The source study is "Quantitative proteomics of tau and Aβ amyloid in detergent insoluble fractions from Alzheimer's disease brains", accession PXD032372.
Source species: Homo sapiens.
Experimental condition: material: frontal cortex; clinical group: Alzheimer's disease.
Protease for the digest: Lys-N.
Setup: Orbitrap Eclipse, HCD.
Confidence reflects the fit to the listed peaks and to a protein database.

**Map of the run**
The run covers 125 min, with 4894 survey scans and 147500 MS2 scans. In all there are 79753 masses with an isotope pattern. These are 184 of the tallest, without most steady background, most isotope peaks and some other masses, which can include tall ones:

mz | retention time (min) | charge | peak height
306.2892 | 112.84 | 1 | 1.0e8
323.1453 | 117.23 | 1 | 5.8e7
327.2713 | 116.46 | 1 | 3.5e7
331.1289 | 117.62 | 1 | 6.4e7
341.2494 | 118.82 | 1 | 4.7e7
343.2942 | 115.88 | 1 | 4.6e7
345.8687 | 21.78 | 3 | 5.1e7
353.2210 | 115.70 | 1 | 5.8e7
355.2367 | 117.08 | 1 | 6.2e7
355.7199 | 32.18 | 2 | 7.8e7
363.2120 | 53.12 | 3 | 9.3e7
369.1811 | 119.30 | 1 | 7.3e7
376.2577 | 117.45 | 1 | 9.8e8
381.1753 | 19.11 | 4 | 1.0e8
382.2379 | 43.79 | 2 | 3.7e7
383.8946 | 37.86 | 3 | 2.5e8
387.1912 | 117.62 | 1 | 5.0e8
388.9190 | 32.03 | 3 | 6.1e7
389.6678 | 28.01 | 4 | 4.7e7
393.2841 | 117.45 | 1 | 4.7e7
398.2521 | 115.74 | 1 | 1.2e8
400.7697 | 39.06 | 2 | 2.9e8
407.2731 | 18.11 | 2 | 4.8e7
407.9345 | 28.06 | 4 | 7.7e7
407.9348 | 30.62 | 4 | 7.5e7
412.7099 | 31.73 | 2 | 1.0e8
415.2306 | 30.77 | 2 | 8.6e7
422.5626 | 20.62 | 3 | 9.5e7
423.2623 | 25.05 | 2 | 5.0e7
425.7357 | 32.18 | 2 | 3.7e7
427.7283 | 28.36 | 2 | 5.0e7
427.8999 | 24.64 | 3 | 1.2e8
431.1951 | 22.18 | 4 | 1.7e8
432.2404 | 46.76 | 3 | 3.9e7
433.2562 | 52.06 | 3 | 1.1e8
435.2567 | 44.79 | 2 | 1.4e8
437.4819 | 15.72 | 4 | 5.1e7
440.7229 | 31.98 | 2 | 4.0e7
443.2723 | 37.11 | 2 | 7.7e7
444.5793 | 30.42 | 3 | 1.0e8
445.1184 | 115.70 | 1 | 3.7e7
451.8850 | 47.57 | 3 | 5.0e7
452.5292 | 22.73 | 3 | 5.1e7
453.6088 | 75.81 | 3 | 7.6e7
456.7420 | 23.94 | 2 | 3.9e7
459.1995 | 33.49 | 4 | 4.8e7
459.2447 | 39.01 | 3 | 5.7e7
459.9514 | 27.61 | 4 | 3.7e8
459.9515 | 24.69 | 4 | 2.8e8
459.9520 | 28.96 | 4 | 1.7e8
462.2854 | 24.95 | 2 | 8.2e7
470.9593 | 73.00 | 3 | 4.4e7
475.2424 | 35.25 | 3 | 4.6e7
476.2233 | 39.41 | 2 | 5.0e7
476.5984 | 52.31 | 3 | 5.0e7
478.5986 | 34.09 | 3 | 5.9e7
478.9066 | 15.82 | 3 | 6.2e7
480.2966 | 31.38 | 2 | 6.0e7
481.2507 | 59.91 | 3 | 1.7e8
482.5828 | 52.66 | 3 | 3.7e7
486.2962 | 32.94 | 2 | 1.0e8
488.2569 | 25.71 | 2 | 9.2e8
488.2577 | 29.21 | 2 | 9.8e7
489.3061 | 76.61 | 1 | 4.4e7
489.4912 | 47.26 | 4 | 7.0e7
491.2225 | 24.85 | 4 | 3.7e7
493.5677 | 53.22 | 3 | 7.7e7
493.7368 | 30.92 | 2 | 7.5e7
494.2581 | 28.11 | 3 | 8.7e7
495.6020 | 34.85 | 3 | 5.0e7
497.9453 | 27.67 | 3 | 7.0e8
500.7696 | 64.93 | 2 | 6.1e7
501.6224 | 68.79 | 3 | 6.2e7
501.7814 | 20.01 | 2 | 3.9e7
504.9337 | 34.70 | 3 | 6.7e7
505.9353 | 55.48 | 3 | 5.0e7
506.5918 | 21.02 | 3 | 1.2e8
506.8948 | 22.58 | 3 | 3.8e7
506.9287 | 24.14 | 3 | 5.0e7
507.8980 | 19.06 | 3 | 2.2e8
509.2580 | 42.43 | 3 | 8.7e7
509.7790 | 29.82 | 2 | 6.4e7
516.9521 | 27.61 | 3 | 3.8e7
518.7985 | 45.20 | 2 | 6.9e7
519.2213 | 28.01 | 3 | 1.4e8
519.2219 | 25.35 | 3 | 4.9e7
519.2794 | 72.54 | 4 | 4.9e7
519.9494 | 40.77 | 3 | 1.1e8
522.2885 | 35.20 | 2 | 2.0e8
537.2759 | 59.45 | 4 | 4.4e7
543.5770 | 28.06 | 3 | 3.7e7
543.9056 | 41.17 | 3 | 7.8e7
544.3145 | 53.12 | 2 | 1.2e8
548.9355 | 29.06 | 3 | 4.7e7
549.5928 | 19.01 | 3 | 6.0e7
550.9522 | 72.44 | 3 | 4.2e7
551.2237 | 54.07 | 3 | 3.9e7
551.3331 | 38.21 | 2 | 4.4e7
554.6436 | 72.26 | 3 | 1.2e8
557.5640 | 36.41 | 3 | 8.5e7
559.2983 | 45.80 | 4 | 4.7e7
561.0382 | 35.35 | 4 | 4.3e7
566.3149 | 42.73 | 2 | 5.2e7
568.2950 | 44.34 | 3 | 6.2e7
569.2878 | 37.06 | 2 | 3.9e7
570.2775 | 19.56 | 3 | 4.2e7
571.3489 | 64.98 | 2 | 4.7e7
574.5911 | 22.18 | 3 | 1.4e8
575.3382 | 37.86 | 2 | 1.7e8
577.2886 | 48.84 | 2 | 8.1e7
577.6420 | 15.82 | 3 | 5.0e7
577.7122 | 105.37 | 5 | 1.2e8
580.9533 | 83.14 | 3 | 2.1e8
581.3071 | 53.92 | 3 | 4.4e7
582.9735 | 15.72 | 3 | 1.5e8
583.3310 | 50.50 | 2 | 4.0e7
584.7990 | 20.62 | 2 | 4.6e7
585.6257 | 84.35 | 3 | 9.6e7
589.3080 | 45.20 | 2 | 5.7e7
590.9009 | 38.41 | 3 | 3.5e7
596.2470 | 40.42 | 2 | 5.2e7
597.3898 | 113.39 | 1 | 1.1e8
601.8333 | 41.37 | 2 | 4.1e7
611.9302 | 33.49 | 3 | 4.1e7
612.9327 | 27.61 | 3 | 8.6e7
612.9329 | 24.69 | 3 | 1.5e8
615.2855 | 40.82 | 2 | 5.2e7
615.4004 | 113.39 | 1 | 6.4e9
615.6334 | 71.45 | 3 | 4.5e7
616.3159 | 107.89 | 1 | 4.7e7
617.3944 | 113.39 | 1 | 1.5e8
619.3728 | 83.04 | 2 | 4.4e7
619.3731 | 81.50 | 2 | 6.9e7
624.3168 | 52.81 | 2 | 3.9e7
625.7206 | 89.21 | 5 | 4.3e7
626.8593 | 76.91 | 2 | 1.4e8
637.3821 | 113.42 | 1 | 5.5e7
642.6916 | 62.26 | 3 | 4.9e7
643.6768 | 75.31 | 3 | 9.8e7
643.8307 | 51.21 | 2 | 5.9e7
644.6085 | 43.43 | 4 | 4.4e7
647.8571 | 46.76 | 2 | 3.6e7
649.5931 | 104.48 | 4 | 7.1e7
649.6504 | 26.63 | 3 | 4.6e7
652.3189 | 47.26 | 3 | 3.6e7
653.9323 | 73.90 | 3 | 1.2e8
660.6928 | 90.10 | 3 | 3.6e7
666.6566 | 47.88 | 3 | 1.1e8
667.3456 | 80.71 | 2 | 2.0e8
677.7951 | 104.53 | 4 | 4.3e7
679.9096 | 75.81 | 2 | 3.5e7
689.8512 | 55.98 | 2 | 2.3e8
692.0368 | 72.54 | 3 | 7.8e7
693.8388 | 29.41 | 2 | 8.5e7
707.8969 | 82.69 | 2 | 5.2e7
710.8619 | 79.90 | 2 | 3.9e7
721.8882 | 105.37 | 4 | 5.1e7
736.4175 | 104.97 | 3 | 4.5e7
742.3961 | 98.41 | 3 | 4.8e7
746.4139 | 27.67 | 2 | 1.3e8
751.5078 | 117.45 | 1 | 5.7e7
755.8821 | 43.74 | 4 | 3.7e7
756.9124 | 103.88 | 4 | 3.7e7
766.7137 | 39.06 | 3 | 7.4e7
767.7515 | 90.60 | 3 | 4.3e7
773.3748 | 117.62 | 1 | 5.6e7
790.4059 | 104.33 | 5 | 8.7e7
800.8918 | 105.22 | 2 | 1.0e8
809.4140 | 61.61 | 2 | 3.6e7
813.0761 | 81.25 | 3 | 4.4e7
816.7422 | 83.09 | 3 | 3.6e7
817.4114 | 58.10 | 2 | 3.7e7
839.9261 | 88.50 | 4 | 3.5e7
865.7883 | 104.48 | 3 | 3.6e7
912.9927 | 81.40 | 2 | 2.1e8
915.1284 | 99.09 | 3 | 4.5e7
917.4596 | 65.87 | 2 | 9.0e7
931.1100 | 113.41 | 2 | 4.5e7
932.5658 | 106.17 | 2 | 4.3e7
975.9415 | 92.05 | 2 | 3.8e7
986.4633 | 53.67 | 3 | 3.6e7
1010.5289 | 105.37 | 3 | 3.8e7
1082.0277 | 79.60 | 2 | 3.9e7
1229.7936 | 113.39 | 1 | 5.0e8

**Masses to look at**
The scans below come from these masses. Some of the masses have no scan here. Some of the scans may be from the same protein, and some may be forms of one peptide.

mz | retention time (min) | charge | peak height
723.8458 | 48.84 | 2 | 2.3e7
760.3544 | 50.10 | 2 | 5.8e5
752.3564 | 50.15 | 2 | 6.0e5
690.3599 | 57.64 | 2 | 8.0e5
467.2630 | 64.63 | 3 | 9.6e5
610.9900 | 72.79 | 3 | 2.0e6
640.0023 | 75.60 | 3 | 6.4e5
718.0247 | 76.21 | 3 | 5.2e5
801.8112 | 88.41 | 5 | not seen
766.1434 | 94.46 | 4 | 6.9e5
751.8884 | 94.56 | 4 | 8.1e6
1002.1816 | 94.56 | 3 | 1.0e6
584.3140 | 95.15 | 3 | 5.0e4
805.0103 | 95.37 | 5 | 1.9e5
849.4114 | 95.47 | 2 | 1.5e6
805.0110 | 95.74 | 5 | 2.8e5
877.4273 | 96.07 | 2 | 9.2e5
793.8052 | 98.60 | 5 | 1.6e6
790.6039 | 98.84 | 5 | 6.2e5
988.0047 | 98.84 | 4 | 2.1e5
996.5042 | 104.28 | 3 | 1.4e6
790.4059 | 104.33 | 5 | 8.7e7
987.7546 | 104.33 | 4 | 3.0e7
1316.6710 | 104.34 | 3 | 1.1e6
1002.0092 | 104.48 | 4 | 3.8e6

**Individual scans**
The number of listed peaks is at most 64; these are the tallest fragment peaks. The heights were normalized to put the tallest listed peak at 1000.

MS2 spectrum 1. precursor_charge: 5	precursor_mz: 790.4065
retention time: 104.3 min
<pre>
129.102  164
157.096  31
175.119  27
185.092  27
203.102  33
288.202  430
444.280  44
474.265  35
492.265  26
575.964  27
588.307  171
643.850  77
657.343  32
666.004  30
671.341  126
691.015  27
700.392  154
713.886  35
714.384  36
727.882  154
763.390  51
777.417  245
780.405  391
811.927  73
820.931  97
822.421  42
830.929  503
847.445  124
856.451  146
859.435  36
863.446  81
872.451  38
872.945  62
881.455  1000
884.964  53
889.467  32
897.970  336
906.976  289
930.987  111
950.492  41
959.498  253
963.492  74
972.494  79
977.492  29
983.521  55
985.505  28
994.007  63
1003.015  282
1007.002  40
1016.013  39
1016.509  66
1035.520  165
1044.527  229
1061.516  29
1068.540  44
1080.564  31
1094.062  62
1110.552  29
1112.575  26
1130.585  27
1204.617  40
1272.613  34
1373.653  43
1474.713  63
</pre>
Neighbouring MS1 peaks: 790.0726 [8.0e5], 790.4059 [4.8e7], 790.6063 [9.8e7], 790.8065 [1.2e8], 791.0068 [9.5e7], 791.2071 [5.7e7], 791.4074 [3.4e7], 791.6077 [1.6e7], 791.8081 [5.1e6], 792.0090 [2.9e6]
Fragment annotation: 175.119 = y1 | 288.202 = y2 | 474.265 = y4 | 588.307 = y5 | 983.521 = y9 | 492.265 = y9++ | 1130.585 = y10 | 643.850 = y11++ | 700.392 = y12++ | 780.405 = y13++ | 830.929 = y14++ | 881.455 = y15++ | 930.987 = y16++ | 959.498 = y17++ | 1003.015 = y18++ | 1068.540 = y19++ | 444.280 = b4 | 977.492 = b9 | 1204.617 = b11 | 671.341 = b12++ | 727.882 = b13++ | 777.417 = b14++ | 820.931 = b15++ | 856.451 = b16++ | 906.976 = b17++ | 972.494 = b18++ | 1016.013 = b19++ | 1044.527 = b20++ | 1094.062 = b21++ | 763.390 = b22+++ | 1112.575 = y10-H2O | 822.421 = y14-NH3++ | 872.451 = y15-H2O++ | 872.945 = y15-NH3++ | 950.492 = y17-H2O++ | 994.007 = y18-H2O++ | 1110.552 = y20-NH3++ | 811.927 = b15-H2O++ | 847.445 = b16-H2O++ | 897.970 = b17-H2O++ | 963.492 = b18-H2O++ | 1007.002 = b19-H2O++ | 1035.520 = b20-H2O++ | 129.102 = int. GV-CO | 157.096 = int. GV | 185.092 = int. TT-H2O | 203.102 = int. TT | 1016.509 = b19++ M+1
First choice: KLTTPTYGDLNHLVSATMSGVTTC(cam)LRFPGQLNADLR
Estimated confidence: firm
Other contenders: none
Source protein: Tubulin beta-4B chain (TUBB4B, P68371) (or a close relative)

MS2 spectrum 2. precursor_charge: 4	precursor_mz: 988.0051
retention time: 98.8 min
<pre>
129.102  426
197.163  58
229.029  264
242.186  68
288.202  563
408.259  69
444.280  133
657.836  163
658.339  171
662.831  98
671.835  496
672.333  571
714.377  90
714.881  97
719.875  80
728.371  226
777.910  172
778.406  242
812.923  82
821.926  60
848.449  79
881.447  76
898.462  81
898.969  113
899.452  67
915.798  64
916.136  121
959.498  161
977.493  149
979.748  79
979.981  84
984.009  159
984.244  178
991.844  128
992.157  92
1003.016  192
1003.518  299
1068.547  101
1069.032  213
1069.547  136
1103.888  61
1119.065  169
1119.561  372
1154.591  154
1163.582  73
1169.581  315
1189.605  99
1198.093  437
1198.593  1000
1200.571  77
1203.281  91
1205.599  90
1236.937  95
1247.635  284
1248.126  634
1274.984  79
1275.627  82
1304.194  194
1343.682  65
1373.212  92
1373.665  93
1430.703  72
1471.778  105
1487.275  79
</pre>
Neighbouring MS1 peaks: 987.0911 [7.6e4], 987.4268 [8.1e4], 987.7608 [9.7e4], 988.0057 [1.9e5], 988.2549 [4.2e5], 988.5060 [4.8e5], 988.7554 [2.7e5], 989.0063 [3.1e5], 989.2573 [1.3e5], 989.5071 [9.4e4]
Relative to scan 1, this peptide measures about 1.00 Da heavier. Shared peaks include scan 1's b4, b9, y2, y15++, y17++, y18++ and y19++. Shifted by that mass, divided by the ion's charge: scan 1's b11 to 1205.599, b12++ to 671.835, b13++ to 728.371, b14++ to 777.910.
Fragment annotation: 288.202 = y2 | 881.447 = y15++ | 959.498 = y17++ | 1003.016 = y18++ | 1068.547 = y19++ | 1119.065 = y20++ | 1154.591 = y21++ | 1198.093 = y22++ | 1247.635 = y23++ | 242.186 = b2 | 444.280 = b4 | 977.493 = b9 | 1205.599 = b11 | 671.835 = b12++ | 728.371 = b13++ | 777.910 = b14++ | 1275.627 = b24++ | 821.926 = y14-H2O++ | 662.831 = b12-H2O++ | 719.875 = b13-NH3++ | 812.923 = b15-NH3++ | 898.462 = b17-H2O++ | 898.969 = b17-NH3++ | 672.333 = b12++ M+1 | 778.406 = b14++ M+1 | 1003.518 = y18++ M+1 | 1119.561 = y20++ M+1 | 1198.593 = y22++ M+1 | 1248.126 = y23++ M+1
First choice: KLTTPTYGDLN(deam)HLVSATMSGVTTC(cam)LRFPGQLNADLR
Estimated confidence: good
Other contenders: none
Source protein: Tubulin beta-4B chain (TUBB4B, P68371) (or a close relative)

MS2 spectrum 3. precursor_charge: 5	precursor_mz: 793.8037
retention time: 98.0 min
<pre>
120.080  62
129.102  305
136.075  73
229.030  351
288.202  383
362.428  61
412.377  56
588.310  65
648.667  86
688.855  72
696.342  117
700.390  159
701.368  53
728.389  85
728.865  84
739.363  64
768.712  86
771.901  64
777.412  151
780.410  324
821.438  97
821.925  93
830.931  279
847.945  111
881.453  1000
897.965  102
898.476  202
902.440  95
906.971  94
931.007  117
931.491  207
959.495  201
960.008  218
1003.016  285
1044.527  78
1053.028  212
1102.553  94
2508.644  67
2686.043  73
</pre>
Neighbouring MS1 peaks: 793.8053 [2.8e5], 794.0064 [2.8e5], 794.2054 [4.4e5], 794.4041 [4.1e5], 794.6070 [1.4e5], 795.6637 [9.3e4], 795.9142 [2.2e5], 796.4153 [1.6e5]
Fragment annotation: 288.202 = y2 | 588.310 = y5 | 700.390 = y12++ | 780.410 = y13++ | 830.931 = y14++ | 881.453 = y15++ | 959.495 = y17++ | 1003.016 = y18++ | 777.412 = b14++ | 906.971 = b17++ | 768.712 = b22+++ | 771.901 = y13-NH3++ | 821.925 = y14-H2O++ | 847.945 = b16-NH3++ | 897.965 = b17-H2O++ | 898.476 = b17-NH3++ | 120.080 = F immonium | 136.075 = Y immonium
First choice: KLTTPTYGDLNHLVSATM(ox)SGVTTC(cam)LRFPGQLNADLR at M+1
Estimated confidence: tentative
Other contenders: KLTTPTYGDLN(deam)HLVSATM(ox)SGVTTC(cam)LRFPGQLNADLR - speculative
Source protein: Tubulin beta-4B chain (TUBB4B, P68371) (or a close relative), if the peptide is right

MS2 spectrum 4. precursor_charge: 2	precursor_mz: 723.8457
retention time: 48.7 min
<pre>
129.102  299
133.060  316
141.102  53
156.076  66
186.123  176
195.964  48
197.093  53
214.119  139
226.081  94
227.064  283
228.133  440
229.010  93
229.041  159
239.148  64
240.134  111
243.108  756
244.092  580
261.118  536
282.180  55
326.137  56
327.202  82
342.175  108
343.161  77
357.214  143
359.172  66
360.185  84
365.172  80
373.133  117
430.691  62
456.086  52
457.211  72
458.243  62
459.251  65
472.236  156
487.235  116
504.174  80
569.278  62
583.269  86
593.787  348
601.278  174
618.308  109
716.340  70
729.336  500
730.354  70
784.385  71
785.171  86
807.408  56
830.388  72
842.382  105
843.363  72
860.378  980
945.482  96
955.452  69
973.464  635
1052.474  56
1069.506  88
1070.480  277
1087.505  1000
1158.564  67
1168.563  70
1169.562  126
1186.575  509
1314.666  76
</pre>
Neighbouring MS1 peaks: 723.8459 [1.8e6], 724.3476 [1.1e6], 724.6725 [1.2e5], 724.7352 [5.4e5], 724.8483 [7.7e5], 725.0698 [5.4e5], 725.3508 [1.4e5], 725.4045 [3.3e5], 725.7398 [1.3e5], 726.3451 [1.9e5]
Fragment annotation: 133.060 = y1 | 261.118 = y2 | 360.185 = y3 | 357.214 = b3 | 472.236 = b4 | 601.278 = b5 | 729.336 = b6 | 365.172 = b6++ | 860.378 = b7 | 430.691 = b7++ | 973.464 = b8 | 487.235 = b8++ | 1087.505 = b9 | 1186.575 = b10 | 593.787 = b10++ | 243.108 = y2-H2O | 244.092 = y2-NH3 | 342.175 = y3-H2O | 343.161 = y3-NH3 | 457.211 = y4-NH3 | 240.134 = b2-H2O | 583.269 = b5-H2O | 842.382 = b7-H2O | 843.363 = b7-NH3 | 955.452 = b8-H2O | 1069.506 = b9-H2O | 1070.480 = b9-NH3 | 1168.563 = b10-H2O | 1169.562 = b10-NH3 | 186.123 = int. NV-CO | 214.119 = int. NV | 228.133 = int. LN | 327.202 = int. LNV | 359.172 = int. MLN | 373.133 = int. DEQ | 458.243 = int. MLNV | 504.174 = int. DEQM
First choice: KEVDEQMLNVQN
Estimated confidence: firm
Other contenders: none
Source protein: Tubulin beta-4B chain (TUBB4B, P68371) (or a close relative)

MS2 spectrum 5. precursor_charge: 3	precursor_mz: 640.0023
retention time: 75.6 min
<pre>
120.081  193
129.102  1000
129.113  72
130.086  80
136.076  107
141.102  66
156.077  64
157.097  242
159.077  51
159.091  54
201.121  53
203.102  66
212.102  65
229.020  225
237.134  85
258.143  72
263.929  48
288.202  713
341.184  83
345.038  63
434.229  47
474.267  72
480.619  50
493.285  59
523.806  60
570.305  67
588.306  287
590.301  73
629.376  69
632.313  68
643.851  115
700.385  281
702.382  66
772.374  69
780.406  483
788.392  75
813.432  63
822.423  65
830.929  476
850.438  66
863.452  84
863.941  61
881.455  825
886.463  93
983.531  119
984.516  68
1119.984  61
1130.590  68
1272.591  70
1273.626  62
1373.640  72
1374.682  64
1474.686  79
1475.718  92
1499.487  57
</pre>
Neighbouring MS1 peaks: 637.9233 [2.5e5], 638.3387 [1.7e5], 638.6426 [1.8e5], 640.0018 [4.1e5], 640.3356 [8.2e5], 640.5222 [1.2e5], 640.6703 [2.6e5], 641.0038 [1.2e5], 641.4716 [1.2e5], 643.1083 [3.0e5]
Relative to scan 1, this peptide measures about 2030.01 Da lighter. The peaks in common include that scan's y5, y9, y10, y11++, y12++, y13++, y14++ and y15++.
Fragment annotation: 288.202 = y2 | 474.267 = y4 | 588.306 = y5 | 886.463 = y8 | 983.531 = y9 | 1130.590 = y10 | 643.851 = y11++ | 700.385 = y12++ | 780.406 = y13++ | 830.929 = y14++ | 881.455 = y15++ | 157.097 = b2 | 258.143 = b3 | 632.313 = b6 | 570.305 = y5-H2O | 822.423 = y14-NH3++ | 341.184 = b4-H2O | 863.941 = b16-NH3++ | 129.102 = a2 | 201.121 = int. VT | 203.102 = int. TT | 120.081 = F immonium | 129.113 = R immonium
First choice: GVTTC(cam)LRFPGQLNADLR
Estimated confidence: firm
Other contenders: none
Source protein: Tubulin beta-4B chain (TUBB4B, P68371) (or a close relative)

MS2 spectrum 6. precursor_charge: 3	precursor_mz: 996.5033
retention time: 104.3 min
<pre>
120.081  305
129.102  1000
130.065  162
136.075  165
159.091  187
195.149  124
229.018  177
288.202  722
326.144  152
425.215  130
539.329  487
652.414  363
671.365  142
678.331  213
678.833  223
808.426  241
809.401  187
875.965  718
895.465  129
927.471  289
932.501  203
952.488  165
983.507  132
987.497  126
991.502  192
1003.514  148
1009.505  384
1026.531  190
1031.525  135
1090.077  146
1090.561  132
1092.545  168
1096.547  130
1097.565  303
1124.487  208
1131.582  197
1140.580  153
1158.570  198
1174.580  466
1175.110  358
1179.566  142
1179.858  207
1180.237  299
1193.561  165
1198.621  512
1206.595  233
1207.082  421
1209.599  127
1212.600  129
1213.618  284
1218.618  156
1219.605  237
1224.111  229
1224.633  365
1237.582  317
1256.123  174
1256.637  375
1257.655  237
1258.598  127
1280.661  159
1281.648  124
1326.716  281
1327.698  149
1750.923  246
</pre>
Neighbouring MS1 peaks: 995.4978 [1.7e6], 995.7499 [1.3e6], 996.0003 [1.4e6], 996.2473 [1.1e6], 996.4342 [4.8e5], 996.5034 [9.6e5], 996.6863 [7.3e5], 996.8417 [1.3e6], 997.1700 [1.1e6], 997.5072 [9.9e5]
Fragment annotation: 539.329 = y5 | 652.414 = y6 | 927.471 = y8 | 1026.531 = y9 | 1097.565 = y10 | 1198.621 = y11 | 1326.716 = y12 | 1750.923 = y16 | 875.965 = y16++ | 932.501 = y17++ | 1090.077 = y19++ | 1124.487 = b9 | 1237.582 = b10 | 1009.505 = y9-NH3 | 1209.599 = a10 | 326.144 = int. PNN | 425.215 = int. PNNV | 120.081 = F immonium | 136.075 = Y immonium | 159.091 = W immonium
First choice: KN(-nh3)SSYFVEWIPNNVKTAVC(cam)DIPPRGL
Estimated confidence: speculative
Other contenders: none
Source protein: Tubulin beta-4B chain (TUBB4B, P68371) (or a close relative), if the peptide is right

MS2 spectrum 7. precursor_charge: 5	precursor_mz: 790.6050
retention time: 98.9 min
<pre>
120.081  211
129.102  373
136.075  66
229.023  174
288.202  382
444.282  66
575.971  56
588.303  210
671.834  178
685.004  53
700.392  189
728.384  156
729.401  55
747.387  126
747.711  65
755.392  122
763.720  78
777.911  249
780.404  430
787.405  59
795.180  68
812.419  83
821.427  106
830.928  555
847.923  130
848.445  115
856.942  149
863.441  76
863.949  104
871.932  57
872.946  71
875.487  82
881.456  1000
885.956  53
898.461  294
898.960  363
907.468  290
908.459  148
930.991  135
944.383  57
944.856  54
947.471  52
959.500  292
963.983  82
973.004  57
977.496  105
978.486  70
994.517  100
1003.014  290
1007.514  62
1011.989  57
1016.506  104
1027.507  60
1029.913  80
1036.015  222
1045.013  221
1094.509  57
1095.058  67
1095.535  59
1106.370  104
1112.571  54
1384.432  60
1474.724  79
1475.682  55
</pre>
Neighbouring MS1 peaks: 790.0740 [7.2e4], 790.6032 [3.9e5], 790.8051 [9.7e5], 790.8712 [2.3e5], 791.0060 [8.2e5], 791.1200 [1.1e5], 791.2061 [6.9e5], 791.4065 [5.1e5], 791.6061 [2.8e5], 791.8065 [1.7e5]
The same neutral mass as scan 2, at another charge and at about the same time. The peaks in common include scan 2's b9, b12++, b13++, b14++, y2, y15++, y17++ and y18++.
Fragment annotation: 288.202 = y2 | 588.303 = y5 | 700.392 = y12++ | 780.404 = y13++ | 830.928 = y14++ | 881.456 = y15++ | 930.991 = y16++ | 959.500 = y17++ | 1003.014 = y18++ | 444.282 = b4 | 977.496 = b9 | 671.834 = b12++ | 728.384 = b13++ | 777.911 = b14++ | 821.427 = b15++ | 856.942 = b16++ | 907.468 = b17++ | 1016.506 = b19++ | 1045.013 = b20++ | 763.720 = b22+++ | 812.419 = y7-NH3 | 1112.571 = y10-H2O | 872.946 = y15-NH3++ | 994.517 = y18-NH3++ | 898.461 = b17-H2O++ | 898.960 = b17-NH3++ | 963.983 = b18-H2O++ | 1007.514 = b19-H2O++ | 1036.015 = b20-H2O++ | 1474.724 = b27-H2O++ | 120.081 = F immonium | 136.075 = Y immonium
First choice: KLTTPTYGDLN(deam)HLVSATMSGVTTC(cam)LRFPGQLNADLR
Estimated confidence: fair
Other contenders: none
Source protein: Tubulin beta-4B chain (TUBB4B, P68371) (or a close relative), if the peptide is right

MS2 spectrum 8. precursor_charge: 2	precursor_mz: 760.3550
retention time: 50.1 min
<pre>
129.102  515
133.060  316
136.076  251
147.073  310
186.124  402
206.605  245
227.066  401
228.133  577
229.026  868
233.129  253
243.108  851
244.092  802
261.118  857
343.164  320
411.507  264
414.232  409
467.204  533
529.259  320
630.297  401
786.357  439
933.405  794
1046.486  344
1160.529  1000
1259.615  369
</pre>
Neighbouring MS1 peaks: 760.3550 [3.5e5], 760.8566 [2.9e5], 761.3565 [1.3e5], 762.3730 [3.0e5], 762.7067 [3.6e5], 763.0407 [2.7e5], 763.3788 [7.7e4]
Fragment annotation: 133.060 = y1 | 261.118 = y2 | 186.124 = b1 | 414.232 = b3 | 529.259 = b4 | 786.357 = b6 | 933.405 = b7 | 467.204 = b7++ | 1046.486 = b8 | 1160.529 = b9 | 1259.615 = b10 | 630.297 = b10++ | 243.108 = y2-H2O | 244.092 = y2-NH3 | 343.164 = y3-NH3 | 228.133 = int. LN
First choice: (cam)-KEVDEQM(ox)LNVQN
Estimated confidence: tentative
Other contenders: KE(cam)VDEQM(ox)LNVQN - speculative; K(cam)EVDEQM(ox)LNVQN - speculative; KEVD(cam)EQM(ox)LNVQN - speculative
Source protein: Tubulin beta-4B chain (TUBB4B, P68371) (or a close relative)

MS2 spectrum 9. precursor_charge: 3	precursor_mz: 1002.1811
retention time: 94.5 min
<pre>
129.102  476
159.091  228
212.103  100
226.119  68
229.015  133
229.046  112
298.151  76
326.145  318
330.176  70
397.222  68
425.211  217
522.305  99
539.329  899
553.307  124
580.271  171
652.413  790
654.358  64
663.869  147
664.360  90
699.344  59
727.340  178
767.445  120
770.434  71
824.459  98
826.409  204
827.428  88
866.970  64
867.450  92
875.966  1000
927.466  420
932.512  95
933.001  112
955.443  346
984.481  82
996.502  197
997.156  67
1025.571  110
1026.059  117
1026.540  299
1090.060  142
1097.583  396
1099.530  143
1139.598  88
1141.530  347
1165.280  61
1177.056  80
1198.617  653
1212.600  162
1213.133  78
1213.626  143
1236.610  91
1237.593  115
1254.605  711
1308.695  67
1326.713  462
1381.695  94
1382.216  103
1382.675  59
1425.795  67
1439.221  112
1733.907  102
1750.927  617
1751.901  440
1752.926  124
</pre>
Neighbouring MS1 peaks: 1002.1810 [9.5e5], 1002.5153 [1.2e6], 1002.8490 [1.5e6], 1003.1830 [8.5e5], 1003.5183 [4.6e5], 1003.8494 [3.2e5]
Fragment annotation: 539.329 = y5 | 652.413 = y6 | 767.445 = y7 | 927.466 = y8 | 1026.540 = y9 | 1097.583 = y10 | 1198.617 = y11 | 1326.713 = y12 | 663.869 = y12++ | 1425.795 = y13 | 770.434 = y14++ | 827.428 = y15++ | 1750.927 = y16 | 875.966 = y16++ | 932.512 = y17++ | 1090.060 = y19++ | 1139.598 = y20++ | 1213.133 = y21++ | 1381.695 = y24++ | 330.176 = b3 | 580.271 = b5 | 727.340 = b6 | 826.409 = b7 | 955.443 = b8 | 1141.530 = b9 | 1254.605 = b10 | 1177.056 = b20++ | 522.305 = y5-NH3 | 1308.695 = y12-H2O | 1733.907 = y16-NH3 | 866.970 = y16-H2O++ | 867.450 = y16-NH3++ | 226.119 = b2-NH3 | 1236.610 = b10-H2O | 1237.593 = b10-NH3 | 699.344 = a6 | 996.502 = p-NH3+++ | 212.103 = int. PN | 326.145 = int. PNN | 397.222 = int. WIP | 425.211 = int. PNNV | 553.307 = int. PNNVK | 654.358 = int. PNNVKT | 159.091 = W immonium | 1213.626 = y21++ M+1
First choice: KNSSYFVEWIPNNVKTAVC(cam)DIPPRGL
Estimated confidence: firm
Other contenders: none
Source protein: Tubulin beta-4B chain (TUBB4B, P68371) (or a close relative)

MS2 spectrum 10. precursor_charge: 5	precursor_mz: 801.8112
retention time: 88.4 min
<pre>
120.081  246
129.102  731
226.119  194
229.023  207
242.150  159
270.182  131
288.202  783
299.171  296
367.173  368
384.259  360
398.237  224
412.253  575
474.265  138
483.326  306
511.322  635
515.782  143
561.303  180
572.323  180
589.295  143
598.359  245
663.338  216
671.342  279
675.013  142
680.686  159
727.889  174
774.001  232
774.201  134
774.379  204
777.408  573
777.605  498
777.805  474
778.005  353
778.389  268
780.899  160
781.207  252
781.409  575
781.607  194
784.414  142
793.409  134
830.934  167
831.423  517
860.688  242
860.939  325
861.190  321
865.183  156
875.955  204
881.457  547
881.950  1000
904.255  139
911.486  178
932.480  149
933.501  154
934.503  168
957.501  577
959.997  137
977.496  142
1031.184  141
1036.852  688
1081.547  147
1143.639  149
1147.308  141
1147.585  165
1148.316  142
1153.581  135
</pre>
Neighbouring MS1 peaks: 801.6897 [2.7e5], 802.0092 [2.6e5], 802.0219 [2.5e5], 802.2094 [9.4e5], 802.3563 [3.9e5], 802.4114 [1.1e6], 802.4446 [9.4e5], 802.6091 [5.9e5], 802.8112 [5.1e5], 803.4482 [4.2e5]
Fragment annotation: 288.202 = y2 | 474.265 = y4 | 830.934 = y14++ | 881.457 = y15++ | 1147.585 = y20++ | 977.496 = b9 | 671.342 = b12++ | 727.889 = b13++ | 120.081 = F immonium
First choice: KLTTPTYGDLNHLVSATM(cam)SGVTTC(cam)LRFPGQLNADLR
Estimated confidence: speculative
Other contenders: none
Source protein: Tubulin beta-4B chain (TUBB4B, P68371) (or a close relative), if the peptide is right

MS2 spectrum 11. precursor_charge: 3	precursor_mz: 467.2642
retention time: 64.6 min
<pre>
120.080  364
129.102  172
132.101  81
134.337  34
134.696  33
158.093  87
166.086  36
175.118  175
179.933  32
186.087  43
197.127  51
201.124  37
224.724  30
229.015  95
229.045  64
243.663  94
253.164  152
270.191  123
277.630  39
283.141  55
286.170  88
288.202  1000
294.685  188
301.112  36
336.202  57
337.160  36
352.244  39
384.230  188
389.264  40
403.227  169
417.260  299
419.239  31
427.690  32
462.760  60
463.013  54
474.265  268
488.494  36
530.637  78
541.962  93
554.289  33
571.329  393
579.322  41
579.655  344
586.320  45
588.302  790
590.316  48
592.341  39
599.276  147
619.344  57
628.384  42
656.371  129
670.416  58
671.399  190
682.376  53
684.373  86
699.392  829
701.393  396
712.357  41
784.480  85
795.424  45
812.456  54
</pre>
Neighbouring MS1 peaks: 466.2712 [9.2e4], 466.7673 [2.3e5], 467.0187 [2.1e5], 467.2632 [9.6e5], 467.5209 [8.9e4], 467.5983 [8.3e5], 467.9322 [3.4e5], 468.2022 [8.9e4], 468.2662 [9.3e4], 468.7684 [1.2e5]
Relative to scan 5, the neutral mass is about 518.21 Da lighter. Recurring here: that scan's y2, y4 and y5.
Fragment annotation: 175.118 = y1 | 288.202 = y2 | 403.227 = y3 | 474.265 = y4 | 588.302 = y5 | 701.393 = y6 | 270.191 = b2 | 417.260 = b3 | 571.329 = b5 | 286.170 = b5++ | 699.392 = b6 | 158.093 = y1-NH3 | 684.373 = y6-NH3 | 253.164 = b2-NH3 | 389.264 = a3 | 671.399 = a6 | 186.087 = int. GQ | 283.141 = int. PGQ | 301.112 = int. NAD | 120.080 = F immonium
First choice: LRFPGQLNADLR
Estimated confidence: firm
Other contenders: none
Source protein: Tubulin beta-4B chain (TUBB4B, P68371) (or a close relative)

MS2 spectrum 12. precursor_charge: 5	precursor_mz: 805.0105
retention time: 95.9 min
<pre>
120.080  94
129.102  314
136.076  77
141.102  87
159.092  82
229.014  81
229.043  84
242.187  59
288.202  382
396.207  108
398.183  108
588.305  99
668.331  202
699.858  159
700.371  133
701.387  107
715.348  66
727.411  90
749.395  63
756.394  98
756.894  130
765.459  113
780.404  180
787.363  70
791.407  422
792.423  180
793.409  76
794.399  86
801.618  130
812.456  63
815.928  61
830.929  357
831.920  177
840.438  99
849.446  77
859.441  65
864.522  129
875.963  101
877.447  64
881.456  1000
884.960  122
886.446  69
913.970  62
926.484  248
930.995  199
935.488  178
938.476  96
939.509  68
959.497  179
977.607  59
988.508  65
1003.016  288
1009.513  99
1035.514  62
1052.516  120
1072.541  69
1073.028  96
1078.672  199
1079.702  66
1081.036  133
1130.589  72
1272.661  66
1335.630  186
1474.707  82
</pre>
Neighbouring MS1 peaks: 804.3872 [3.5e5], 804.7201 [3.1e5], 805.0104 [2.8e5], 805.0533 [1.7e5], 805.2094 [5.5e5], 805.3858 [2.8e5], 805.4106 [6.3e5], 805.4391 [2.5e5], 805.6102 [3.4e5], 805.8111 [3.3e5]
Fragment annotation: 288.202 = y2 | 588.305 = y5 | 701.387 = y6 | 1130.589 = y10 | 780.404 = y13++ | 830.929 = y14++ | 881.456 = y15++ | 930.995 = y16++ | 959.497 = y17++ | 1003.016 = y18++ | 242.187 = b2 | 699.858 = b12++ | 756.394 = b13++ | 849.446 = b15++ | 884.960 = b16++ | 935.488 = b17++ | 1052.516 = b19++ | 1081.036 = b20++ | 840.438 = b15-H2O++ | 875.963 = b16-H2O++ | 926.484 = b17-H2O++ | 120.080 = F immonium | 136.076 = Y immonium | 756.894 = b13++ M+1
First choice: KLTTPTYGDLNH(cam)LVSATM(ox)SGVTTC(cam)LRFPGQLNADLR
Estimated confidence: speculative
Other contenders: KLTTPTYGD(cam)LNHLVSATM(ox)SGVTTC(cam)LRFPGQLNADLR - speculative
Source protein: Tubulin beta-4B chain (TUBB4B, P68371) (or a close relative), if the peptide is right

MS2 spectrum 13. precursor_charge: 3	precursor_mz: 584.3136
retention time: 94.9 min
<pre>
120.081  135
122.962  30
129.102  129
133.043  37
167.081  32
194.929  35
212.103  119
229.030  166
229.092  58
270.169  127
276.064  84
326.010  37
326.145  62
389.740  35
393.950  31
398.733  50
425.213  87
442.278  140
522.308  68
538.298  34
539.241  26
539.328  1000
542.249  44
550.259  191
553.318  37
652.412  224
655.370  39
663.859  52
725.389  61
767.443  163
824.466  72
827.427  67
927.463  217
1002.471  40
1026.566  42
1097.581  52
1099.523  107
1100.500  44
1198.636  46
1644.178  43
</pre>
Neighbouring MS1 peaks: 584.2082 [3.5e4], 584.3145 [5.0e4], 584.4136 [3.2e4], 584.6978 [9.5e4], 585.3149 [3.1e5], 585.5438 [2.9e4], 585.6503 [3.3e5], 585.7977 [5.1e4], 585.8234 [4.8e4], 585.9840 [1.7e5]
Relative to scan 9, the neutral mass is about 1253.60 Da lighter. The peaks in common include that scan's y5, y6, y7, y8, y10, y11, y12++ and y15++. Moved by the same mass, divided by the ion's charge: scan 9's b20++ to 550.259 (b10++ here).
Fragment annotation: 442.278 = y4 | 539.328 = y5 | 270.169 = y5++ | 652.412 = y6 | 767.443 = y7 | 927.463 = y8 | 1097.581 = y10 | 1198.636 = y11 | 663.859 = y12++ | 827.427 = y15++ | 212.103 = b2 | 326.145 = b3 | 425.213 = b4 | 553.318 = b5 | 725.389 = b7 | 824.466 = b8 | 1099.523 = b10 | 550.259 = b10++ | 522.308 = y5-NH3 | 229.092 = int. NN | 276.064 = int. C(cam)D | 133.043 = C(cam) immonium
First choice: PNNVKTAVC(cam)DIPPRGL
Estimated confidence: firm
Other contenders: none
Source protein: Tubulin beta-4B chain (TUBB4B, P68371) (or a close relative)

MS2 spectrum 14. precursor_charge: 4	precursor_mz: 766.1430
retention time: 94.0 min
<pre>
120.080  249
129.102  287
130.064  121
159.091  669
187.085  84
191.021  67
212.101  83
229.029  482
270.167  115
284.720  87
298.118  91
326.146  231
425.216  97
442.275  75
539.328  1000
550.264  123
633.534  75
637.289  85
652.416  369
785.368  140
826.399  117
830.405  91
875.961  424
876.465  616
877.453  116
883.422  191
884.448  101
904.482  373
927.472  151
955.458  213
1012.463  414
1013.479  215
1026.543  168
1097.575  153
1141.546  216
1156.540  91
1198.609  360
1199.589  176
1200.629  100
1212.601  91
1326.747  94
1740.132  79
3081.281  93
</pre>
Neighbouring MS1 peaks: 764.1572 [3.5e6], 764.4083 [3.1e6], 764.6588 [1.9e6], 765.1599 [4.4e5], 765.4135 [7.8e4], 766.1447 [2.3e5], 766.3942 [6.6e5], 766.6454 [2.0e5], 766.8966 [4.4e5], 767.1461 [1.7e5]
Fragment annotation: none made
First choice: unknown

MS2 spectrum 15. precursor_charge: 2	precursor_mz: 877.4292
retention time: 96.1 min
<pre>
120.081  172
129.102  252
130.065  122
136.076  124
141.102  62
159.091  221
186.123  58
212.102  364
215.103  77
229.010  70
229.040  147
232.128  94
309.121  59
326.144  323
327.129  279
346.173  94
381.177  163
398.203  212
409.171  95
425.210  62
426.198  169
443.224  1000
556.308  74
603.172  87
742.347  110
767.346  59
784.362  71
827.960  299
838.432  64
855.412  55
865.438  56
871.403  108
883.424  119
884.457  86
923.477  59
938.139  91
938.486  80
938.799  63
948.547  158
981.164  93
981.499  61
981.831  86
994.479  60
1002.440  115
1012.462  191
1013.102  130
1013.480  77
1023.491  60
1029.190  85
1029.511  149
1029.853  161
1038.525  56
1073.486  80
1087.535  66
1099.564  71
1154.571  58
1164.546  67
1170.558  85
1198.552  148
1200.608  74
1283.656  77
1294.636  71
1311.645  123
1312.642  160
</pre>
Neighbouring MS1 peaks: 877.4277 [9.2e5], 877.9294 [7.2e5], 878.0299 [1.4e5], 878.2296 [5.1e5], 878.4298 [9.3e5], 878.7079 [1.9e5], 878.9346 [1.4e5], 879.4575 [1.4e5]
Fragment annotation: 232.128 = y2 | 346.173 = y3 | 443.224 = y4 | 556.308 = y5 | 186.123 = b1 | 784.362 = b6 | 883.424 = b7 | 1012.462 = b8 | 1198.552 = b9 | 1311.645 = b10 | 215.103 = y2-NH3 | 426.198 = y4-NH3 | 1099.564 = y9-H2O | 767.346 = b6-NH3 | 1170.558 = a9 | 326.144 = int. PNN | 120.081 = F immonium | 136.076 = Y immonium | 159.091 = W immonium | 1312.642 = b10 M+1
First choice: (cam)-KNSSYFVEWIPNNV
Estimated confidence: tentative
Other contenders: K(cam)NSSYFVEWIPNNV - speculative
Source protein: Tubulin beta-4B chain (TUBB4B, P68371) (or a close relative), if the peptide is right

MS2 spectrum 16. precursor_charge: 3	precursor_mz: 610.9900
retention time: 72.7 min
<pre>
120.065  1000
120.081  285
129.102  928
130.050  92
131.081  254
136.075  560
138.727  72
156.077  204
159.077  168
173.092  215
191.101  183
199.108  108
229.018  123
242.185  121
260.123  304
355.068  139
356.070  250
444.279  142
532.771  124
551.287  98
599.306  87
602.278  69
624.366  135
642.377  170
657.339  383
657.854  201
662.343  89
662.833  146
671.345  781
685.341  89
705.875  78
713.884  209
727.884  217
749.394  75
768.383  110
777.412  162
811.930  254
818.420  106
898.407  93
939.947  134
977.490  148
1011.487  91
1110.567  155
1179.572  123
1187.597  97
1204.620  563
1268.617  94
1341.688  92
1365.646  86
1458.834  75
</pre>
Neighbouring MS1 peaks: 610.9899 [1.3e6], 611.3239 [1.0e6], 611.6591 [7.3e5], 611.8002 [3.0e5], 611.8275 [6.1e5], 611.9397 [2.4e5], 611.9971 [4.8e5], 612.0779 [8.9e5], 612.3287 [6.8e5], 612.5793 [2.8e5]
Relative to scan 1, the neutral mass is about 2117.05 Da lighter. The peaks in common include scan 1's b4, b9, b11, b12++, b13++ and b14++.
Fragment annotation: 120.065 = y1 | 191.101 = y2 | 242.185 = b2 | 444.279 = b4 | 642.377 = b6 | 977.490 = b9 | 1204.620 = b11 | 1341.688 = b12 | 671.345 = b12++ | 727.884 = b13++ | 777.412 = b14++ | 173.092 = y2-H2O | 260.123 = y3-H2O | 685.341 = y13-H2O++ | 624.366 = b6-H2O | 1187.597 = b11-NH3 | 662.343 = b12-H2O++ | 662.833 = b12-NH3++ | 811.930 = b15-H2O++ | 131.081 = int. SA-CO | 159.077 = int. SA | 199.108 = int. TP | 136.075 = Y immonium
First choice: KLTTPTYGDLNHLVSAT
Estimated confidence: firm
Other contenders: none
Source protein: Tubulin beta-4B chain (TUBB4B, P68371) (or a close relative)

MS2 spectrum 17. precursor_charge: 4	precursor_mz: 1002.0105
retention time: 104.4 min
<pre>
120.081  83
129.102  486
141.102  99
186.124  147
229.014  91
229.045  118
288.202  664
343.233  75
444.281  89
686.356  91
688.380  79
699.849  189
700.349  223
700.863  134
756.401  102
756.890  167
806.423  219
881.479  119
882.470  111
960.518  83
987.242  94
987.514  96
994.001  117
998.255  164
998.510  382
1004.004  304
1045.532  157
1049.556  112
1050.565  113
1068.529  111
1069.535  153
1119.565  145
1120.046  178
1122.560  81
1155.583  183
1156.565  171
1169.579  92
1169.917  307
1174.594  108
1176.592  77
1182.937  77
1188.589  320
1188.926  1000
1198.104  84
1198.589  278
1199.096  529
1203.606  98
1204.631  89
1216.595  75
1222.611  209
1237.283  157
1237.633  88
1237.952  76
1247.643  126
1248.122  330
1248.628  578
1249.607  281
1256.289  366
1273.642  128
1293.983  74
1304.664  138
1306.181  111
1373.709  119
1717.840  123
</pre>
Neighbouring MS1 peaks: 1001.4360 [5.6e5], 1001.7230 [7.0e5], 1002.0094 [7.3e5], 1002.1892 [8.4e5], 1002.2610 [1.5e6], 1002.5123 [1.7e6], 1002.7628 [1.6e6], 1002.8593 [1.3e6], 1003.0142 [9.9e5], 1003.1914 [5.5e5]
Fragment annotation: 288.202 = y2 | 1068.529 = y19++ | 1198.104 = y22++ | 1247.643 = y23++ | 1155.583 = y31+++ | 343.233 = b3 | 444.281 = b4 | 1204.631 = b11 | 699.849 = b12++ | 756.401 = b13++ | 1122.560 = b21++ | 994.001 = y18-H2O++ | 120.081 = F immonium | 700.349 = b12++ M+1
First choice: KLTTPTYGDLNH(cam)LVSATMSGVTTC(cam)LRFPGQLNADLR
Estimated confidence: speculative
Other contenders: none
Source protein: Tubulin beta-4B chain (TUBB4B, P68371) (or a close relative), if the peptide is right

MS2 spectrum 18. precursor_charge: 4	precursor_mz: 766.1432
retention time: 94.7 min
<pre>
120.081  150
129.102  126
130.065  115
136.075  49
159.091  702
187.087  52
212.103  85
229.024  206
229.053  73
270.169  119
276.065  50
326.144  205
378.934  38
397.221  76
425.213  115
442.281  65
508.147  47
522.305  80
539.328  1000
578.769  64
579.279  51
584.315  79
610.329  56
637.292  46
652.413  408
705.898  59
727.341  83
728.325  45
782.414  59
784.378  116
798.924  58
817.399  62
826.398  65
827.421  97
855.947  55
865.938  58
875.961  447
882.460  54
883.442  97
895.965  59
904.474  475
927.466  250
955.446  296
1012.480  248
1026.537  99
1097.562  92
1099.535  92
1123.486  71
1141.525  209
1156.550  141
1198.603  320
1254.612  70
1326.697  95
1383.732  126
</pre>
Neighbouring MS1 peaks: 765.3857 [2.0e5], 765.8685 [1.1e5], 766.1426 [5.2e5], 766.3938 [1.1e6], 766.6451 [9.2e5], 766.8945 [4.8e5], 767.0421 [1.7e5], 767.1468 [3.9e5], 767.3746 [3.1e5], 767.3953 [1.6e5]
Against scan 9, the neutral mass is about 57.02 Da heavier. Shared peaks include scan 9's b9, b10, y5, y6, y8, y9, y10 and y11. Moved by the same mass, divided by the ion's charge: that scan's y12 to 1383.732, y15++ to 855.947, y16++ to 904.474.
Fragment annotation: 442.281 = y4 | 539.328 = y5 | 270.169 = y5++ | 652.413 = y6 | 927.466 = y8 | 1026.537 = y9 | 1097.562 = y10 | 1198.603 = y11 | 1383.732 = y12 | 798.924 = y14++ | 855.947 = y15++ | 904.474 = y16++ | 882.460 = y22+++ | 727.341 = b6 | 826.398 = b7 | 955.446 = b8 | 1141.525 = b9 | 1254.612 = b10 | 522.305 = y5-NH3 | 895.965 = y16-NH3++ | 212.103 = int. PN | 276.065 = int. C(cam)D | 326.144 = int. PNN | 397.221 = int. WIP | 425.213 = int. PNNV | 610.329 = int. PNNVK(cam) | 120.081 = F immonium | 136.075 = Y immonium | 159.091 = W immonium
First choice: KNSSYFVEWIPNNVK(cam)TAVC(cam)DIPPRGL
Estimated confidence: fair
Other contenders: none
Source protein: Tubulin beta-4B chain (TUBB4B, P68371) (or a close relative), if the peptide is right

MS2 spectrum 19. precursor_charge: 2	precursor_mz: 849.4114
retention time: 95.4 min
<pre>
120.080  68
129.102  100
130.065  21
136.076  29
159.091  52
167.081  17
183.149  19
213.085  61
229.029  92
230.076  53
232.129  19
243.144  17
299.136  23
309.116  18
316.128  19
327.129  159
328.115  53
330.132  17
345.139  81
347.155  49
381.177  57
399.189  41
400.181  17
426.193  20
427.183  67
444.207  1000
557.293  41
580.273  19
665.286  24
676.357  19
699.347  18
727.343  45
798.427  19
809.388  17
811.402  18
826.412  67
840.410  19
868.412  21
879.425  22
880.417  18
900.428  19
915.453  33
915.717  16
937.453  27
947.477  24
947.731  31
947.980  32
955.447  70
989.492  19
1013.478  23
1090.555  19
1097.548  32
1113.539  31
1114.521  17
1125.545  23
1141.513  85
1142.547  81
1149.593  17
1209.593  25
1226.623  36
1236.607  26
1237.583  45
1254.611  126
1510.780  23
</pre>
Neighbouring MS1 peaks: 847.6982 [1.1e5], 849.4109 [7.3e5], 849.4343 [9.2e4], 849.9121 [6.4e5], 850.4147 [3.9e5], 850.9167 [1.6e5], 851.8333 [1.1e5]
Against scan 9, this peptide measures about 1306.71 Da lighter. Shared peaks include scan 9's b5, b6, b7, b8, b9 and b10. Moved by the same mass: scan 9's y16 to 444.207 (y4 here).
Fragment annotation: 232.129 = y2 | 347.155 = y3 | 444.207 = y4 | 557.293 = y5 | 243.144 = b2 | 580.273 = b5 | 727.343 = b6 | 826.412 = b7 | 955.447 = b8 | 1141.513 = b9 | 1254.611 = b10 | 330.132 = y3-NH3 | 427.183 = y4-NH3 | 400.181 = b4-NH3 | 809.388 = b7-NH3 | 937.453 = b8-H2O | 1236.607 = b10-H2O | 1237.583 = b10-NH3 | 699.347 = a6 | 1113.539 = a9 | 1226.623 = a10 | 840.410 = p-H2O++ | 213.085 = int. PN(deam) | 230.076 = int. N(deam)N | 316.128 = int. EW | 327.129 = int. PN(deam)N | 120.080 = F immonium | 136.076 = Y immonium | 159.091 = W immonium
First choice: KNSSYFVEWIPN(deam)NV
Estimated confidence: fair
Other contenders: KNSSYFVEWIPNN(deam)V - speculative
Source protein: Tubulin beta-4B chain (TUBB4B, P68371) (or a close relative)

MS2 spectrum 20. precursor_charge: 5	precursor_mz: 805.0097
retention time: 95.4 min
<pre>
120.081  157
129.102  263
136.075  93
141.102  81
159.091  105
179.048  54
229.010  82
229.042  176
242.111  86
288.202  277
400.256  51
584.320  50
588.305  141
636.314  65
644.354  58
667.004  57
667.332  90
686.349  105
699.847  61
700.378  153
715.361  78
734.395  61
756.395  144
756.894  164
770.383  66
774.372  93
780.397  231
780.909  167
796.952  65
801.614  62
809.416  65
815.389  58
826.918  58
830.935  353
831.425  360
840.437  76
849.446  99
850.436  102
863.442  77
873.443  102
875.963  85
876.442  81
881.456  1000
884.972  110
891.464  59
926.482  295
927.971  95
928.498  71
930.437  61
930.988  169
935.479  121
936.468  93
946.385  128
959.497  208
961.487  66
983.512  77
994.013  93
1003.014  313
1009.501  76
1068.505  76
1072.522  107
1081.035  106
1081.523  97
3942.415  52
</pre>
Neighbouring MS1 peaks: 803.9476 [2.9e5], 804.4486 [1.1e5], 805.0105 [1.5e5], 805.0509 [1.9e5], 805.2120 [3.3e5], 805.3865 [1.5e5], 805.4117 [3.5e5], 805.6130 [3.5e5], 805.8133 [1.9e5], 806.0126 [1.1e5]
Fragment annotation: none made
First choice: no peptide assigned

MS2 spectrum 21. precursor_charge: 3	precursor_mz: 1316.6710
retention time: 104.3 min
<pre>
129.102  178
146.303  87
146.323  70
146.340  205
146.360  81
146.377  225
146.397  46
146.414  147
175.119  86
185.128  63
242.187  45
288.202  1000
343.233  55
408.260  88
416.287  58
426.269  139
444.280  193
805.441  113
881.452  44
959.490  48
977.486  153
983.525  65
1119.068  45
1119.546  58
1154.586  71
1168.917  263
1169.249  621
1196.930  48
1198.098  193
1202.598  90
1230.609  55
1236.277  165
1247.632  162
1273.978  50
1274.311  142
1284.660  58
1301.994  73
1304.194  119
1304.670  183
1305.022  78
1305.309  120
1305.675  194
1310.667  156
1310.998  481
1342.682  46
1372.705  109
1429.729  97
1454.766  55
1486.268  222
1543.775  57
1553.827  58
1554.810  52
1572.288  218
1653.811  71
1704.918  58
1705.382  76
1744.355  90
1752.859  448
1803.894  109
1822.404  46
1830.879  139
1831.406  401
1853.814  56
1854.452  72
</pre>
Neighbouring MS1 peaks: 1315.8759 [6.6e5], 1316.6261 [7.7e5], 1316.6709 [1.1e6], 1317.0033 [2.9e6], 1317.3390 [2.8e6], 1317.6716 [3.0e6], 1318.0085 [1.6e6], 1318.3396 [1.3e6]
The same neutral mass as scan 1, in a different charge state and at about the same time. The peaks in common include that scan's b4, b9, y1, y2, y9, y15++ and y17++.
Fragment annotation: 175.119 = y1 | 288.202 = y2 | 983.525 = y9 | 881.452 = y15++ | 959.490 = y17++ | 1119.068 = y20++ | 1154.586 = y21++ | 1198.098 = y22++ | 1247.632 = y23++ | 1304.194 = y24++ | 1372.705 = y25++ | 1429.729 = y26++ | 1486.268 = y27++ | 1543.775 = y28++ | 1572.288 = y29++ | 1653.811 = y30++ | 1752.859 = y32++ | 1202.598 = y33+++ | 1236.277 = y34+++ | 1273.978 = y35+++ | 242.187 = b2 | 343.233 = b3 | 444.280 = b4 | 805.441 = b7 | 977.486 = b9 | 1454.766 = b13 | 1553.827 = b14 | 1830.879 = b34++ | 1744.355 = y32-NH3++ | 426.269 = b4-H2O | 1822.404 = b34-NH3++ | 416.287 = a4 | 1310.667 = p-H2O+++ | 1310.998 = p-NH3+++ | 1274.311 = y35+++ M+1
First choice: KLTTPTYGDLNHLVSATMSGVTTC(cam)LRFPGQLNADLR
Estimated confidence: firm
Other contenders: none
Source protein: Tubulin beta-4B chain (TUBB4B, P68371) (or a close relative)

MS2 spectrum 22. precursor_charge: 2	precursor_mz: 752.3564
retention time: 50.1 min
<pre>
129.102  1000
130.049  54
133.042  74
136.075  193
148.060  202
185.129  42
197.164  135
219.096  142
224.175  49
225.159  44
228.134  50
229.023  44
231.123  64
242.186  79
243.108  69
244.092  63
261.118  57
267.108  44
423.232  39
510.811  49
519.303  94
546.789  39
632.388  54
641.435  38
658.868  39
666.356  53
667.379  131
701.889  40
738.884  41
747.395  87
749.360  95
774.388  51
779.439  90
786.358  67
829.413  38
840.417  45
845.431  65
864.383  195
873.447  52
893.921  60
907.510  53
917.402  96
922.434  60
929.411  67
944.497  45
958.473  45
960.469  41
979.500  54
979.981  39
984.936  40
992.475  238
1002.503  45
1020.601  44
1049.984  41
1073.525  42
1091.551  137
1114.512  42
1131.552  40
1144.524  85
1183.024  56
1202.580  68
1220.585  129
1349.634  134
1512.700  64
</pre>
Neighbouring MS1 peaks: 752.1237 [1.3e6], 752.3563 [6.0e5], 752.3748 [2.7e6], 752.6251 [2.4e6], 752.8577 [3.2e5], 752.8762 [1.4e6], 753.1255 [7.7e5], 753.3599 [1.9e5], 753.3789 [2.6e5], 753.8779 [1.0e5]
Fragment annotation: 261.118 = y2 | 786.358 = b6 | 917.402 = b7 | 1144.524 = b9 | 243.108 = y2-H2O | 244.092 = y2-NH3
First choice: KEVD(cam)EQMLNVQN
Estimated confidence: speculative
Other contenders: KE(cam)VDEQMLNVQN - speculative; KEVDE(cam)QMLNVQN - speculative
Source protein: Tubulin beta-4B chain (TUBB4B, P68371) (or a close relative), if the peptide is right

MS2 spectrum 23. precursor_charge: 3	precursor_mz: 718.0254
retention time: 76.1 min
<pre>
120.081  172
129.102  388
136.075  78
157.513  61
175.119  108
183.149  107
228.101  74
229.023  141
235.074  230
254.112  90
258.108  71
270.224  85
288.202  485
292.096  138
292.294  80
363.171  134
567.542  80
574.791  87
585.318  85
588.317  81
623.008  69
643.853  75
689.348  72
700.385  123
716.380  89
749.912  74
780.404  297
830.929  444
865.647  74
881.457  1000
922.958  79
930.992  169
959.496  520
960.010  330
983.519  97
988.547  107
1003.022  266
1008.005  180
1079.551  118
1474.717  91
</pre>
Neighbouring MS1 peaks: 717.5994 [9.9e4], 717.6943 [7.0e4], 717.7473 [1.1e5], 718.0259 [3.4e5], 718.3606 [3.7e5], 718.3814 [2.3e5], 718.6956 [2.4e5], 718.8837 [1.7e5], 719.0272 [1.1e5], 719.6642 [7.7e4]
Relative to scan 5, the neutral mass is about 234.07 Da heavier. Recurring here: that scan's y2, y5, y9, y11++, y12++, y13++, y14++ and y15++.
Fragment annotation: 175.119 = y1 | 288.202 = y2 | 588.317 = y5 | 983.519 = y9 | 643.853 = y11++ | 700.385 = y12++ | 780.404 = y13++ | 830.929 = y14++ | 881.457 = y15++ | 930.992 = y16++ | 959.496 = y17++ | 1003.022 = y18++ | 235.074 = b2 | 292.096 = b3 | 120.081 = F immonium
First choice: M(ox)SGVTTC(cam)LRFPGQLNADLR
Estimated confidence: firm
Other contenders: none
Source protein: Tubulin beta-4B chain (TUBB4B, P68371) (or a close relative)

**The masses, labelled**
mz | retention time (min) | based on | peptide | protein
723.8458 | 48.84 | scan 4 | KEVDEQMLNVQN | TUBB4B (or a close relative)
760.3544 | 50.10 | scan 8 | (cam)-KEVDEQM(ox)LNVQN (site uncertain) | TUBB4B (or a close relative)
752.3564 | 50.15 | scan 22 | KEVD(cam)EQMLNVQN (only a guess) | TUBB4B (or a close relative), if the peptide is right
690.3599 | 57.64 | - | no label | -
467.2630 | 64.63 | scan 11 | LRFPGQLNADLR | TUBB4B (or a close relative)
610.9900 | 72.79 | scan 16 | KLTTPTYGDLNHLVSAT | TUBB4B (or a close relative)
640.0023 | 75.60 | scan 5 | GVTTC(cam)LRFPGQLNADLR | TUBB4B (or a close relative)
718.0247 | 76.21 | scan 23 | M(ox)SGVTTC(cam)LRFPGQLNADLR | TUBB4B (or a close relative)
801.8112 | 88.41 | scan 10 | KLTTPTYGDLNHLVSATM(cam)SGVTTC(cam)LRFPGQLNADLR (only a guess) | TUBB4B (or a close relative), if the peptide is right
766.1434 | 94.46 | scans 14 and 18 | KNSSYFVEWIPNNVK(cam)TAVC(cam)DIPPRGL (uncertain) | TUBB4B (or a close relative), if the peptide is right
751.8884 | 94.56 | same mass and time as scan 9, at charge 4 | KNSSYFVEWIPNNVKTAVC(cam)DIPPRGL | TUBB4B (or a close relative)
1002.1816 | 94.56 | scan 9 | KNSSYFVEWIPNNVKTAVC(cam)DIPPRGL | TUBB4B (or a close relative)
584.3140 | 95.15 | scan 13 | PNNVKTAVC(cam)DIPPRGL | TUBB4B (or a close relative)
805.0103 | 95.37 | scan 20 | no label | -
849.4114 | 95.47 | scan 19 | KNSSYFVEWIPN(deam)NV (site uncertain) | TUBB4B (or a close relative)
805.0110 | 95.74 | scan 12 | KLTTPTYGDLNH(cam)LVSATM(ox)SGVTTC(cam)LRFPGQLNADLR (only a guess) | TUBB4B (or a close relative), if the peptide is right
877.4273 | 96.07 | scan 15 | (cam)-KNSSYFVEWIPNNV (uncertain) | TUBB4B (or a close relative), if the peptide is right
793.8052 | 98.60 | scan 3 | KLTTPTYGDLNHLVSATM(ox)SGVTTC(cam)LRFPGQLNADLR at M+1 (only a guess) | TUBB4B (or a close relative), if the peptide is right
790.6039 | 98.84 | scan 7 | KLTTPTYGDLN(deam)HLVSATMSGVTTC(cam)LRFPGQLNADLR (uncertain) | TUBB4B (or a close relative), if the peptide is right
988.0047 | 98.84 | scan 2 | KLTTPTYGDLN(deam)HLVSATMSGVTTC(cam)LRFPGQLNADLR | TUBB4B (or a close relative)
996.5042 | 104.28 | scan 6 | KN(-nh3)SSYFVEWIPNNVKTAVC(cam)DIPPRGL (only a guess) | TUBB4B (or a close relative), if the peptide is right
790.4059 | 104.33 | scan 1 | KLTTPTYGDLNHLVSATMSGVTTC(cam)LRFPGQLNADLR | TUBB4B (or a close relative)
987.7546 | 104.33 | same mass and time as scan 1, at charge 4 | KLTTPTYGDLNHLVSATMSGVTTC(cam)LRFPGQLNADLR | TUBB4B (or a close relative)
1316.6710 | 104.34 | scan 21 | KLTTPTYGDLNHLVSATMSGVTTC(cam)LRFPGQLNADLR | TUBB4B (or a close relative)
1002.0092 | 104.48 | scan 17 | KLTTPTYGDLNH(cam)LVSATMSGVTTC(cam)LRFPGQLNADLR (only a guess) | TUBB4B (or a close relative), if the peptide is right

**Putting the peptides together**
- Scans 1, 2, 4, 5, 8, 9, 11, 13, 16, 19, 21 and 23: 9 peptides of Tubulin beta-4B chain (TUBB4B, P68371). These scans cover residues 216-251 and 324-361 of its 445 residues. Each could also come from a close relative. Scans 3, 6, 7, 10, 12, 15, 17, 18 and 22 may belong here too.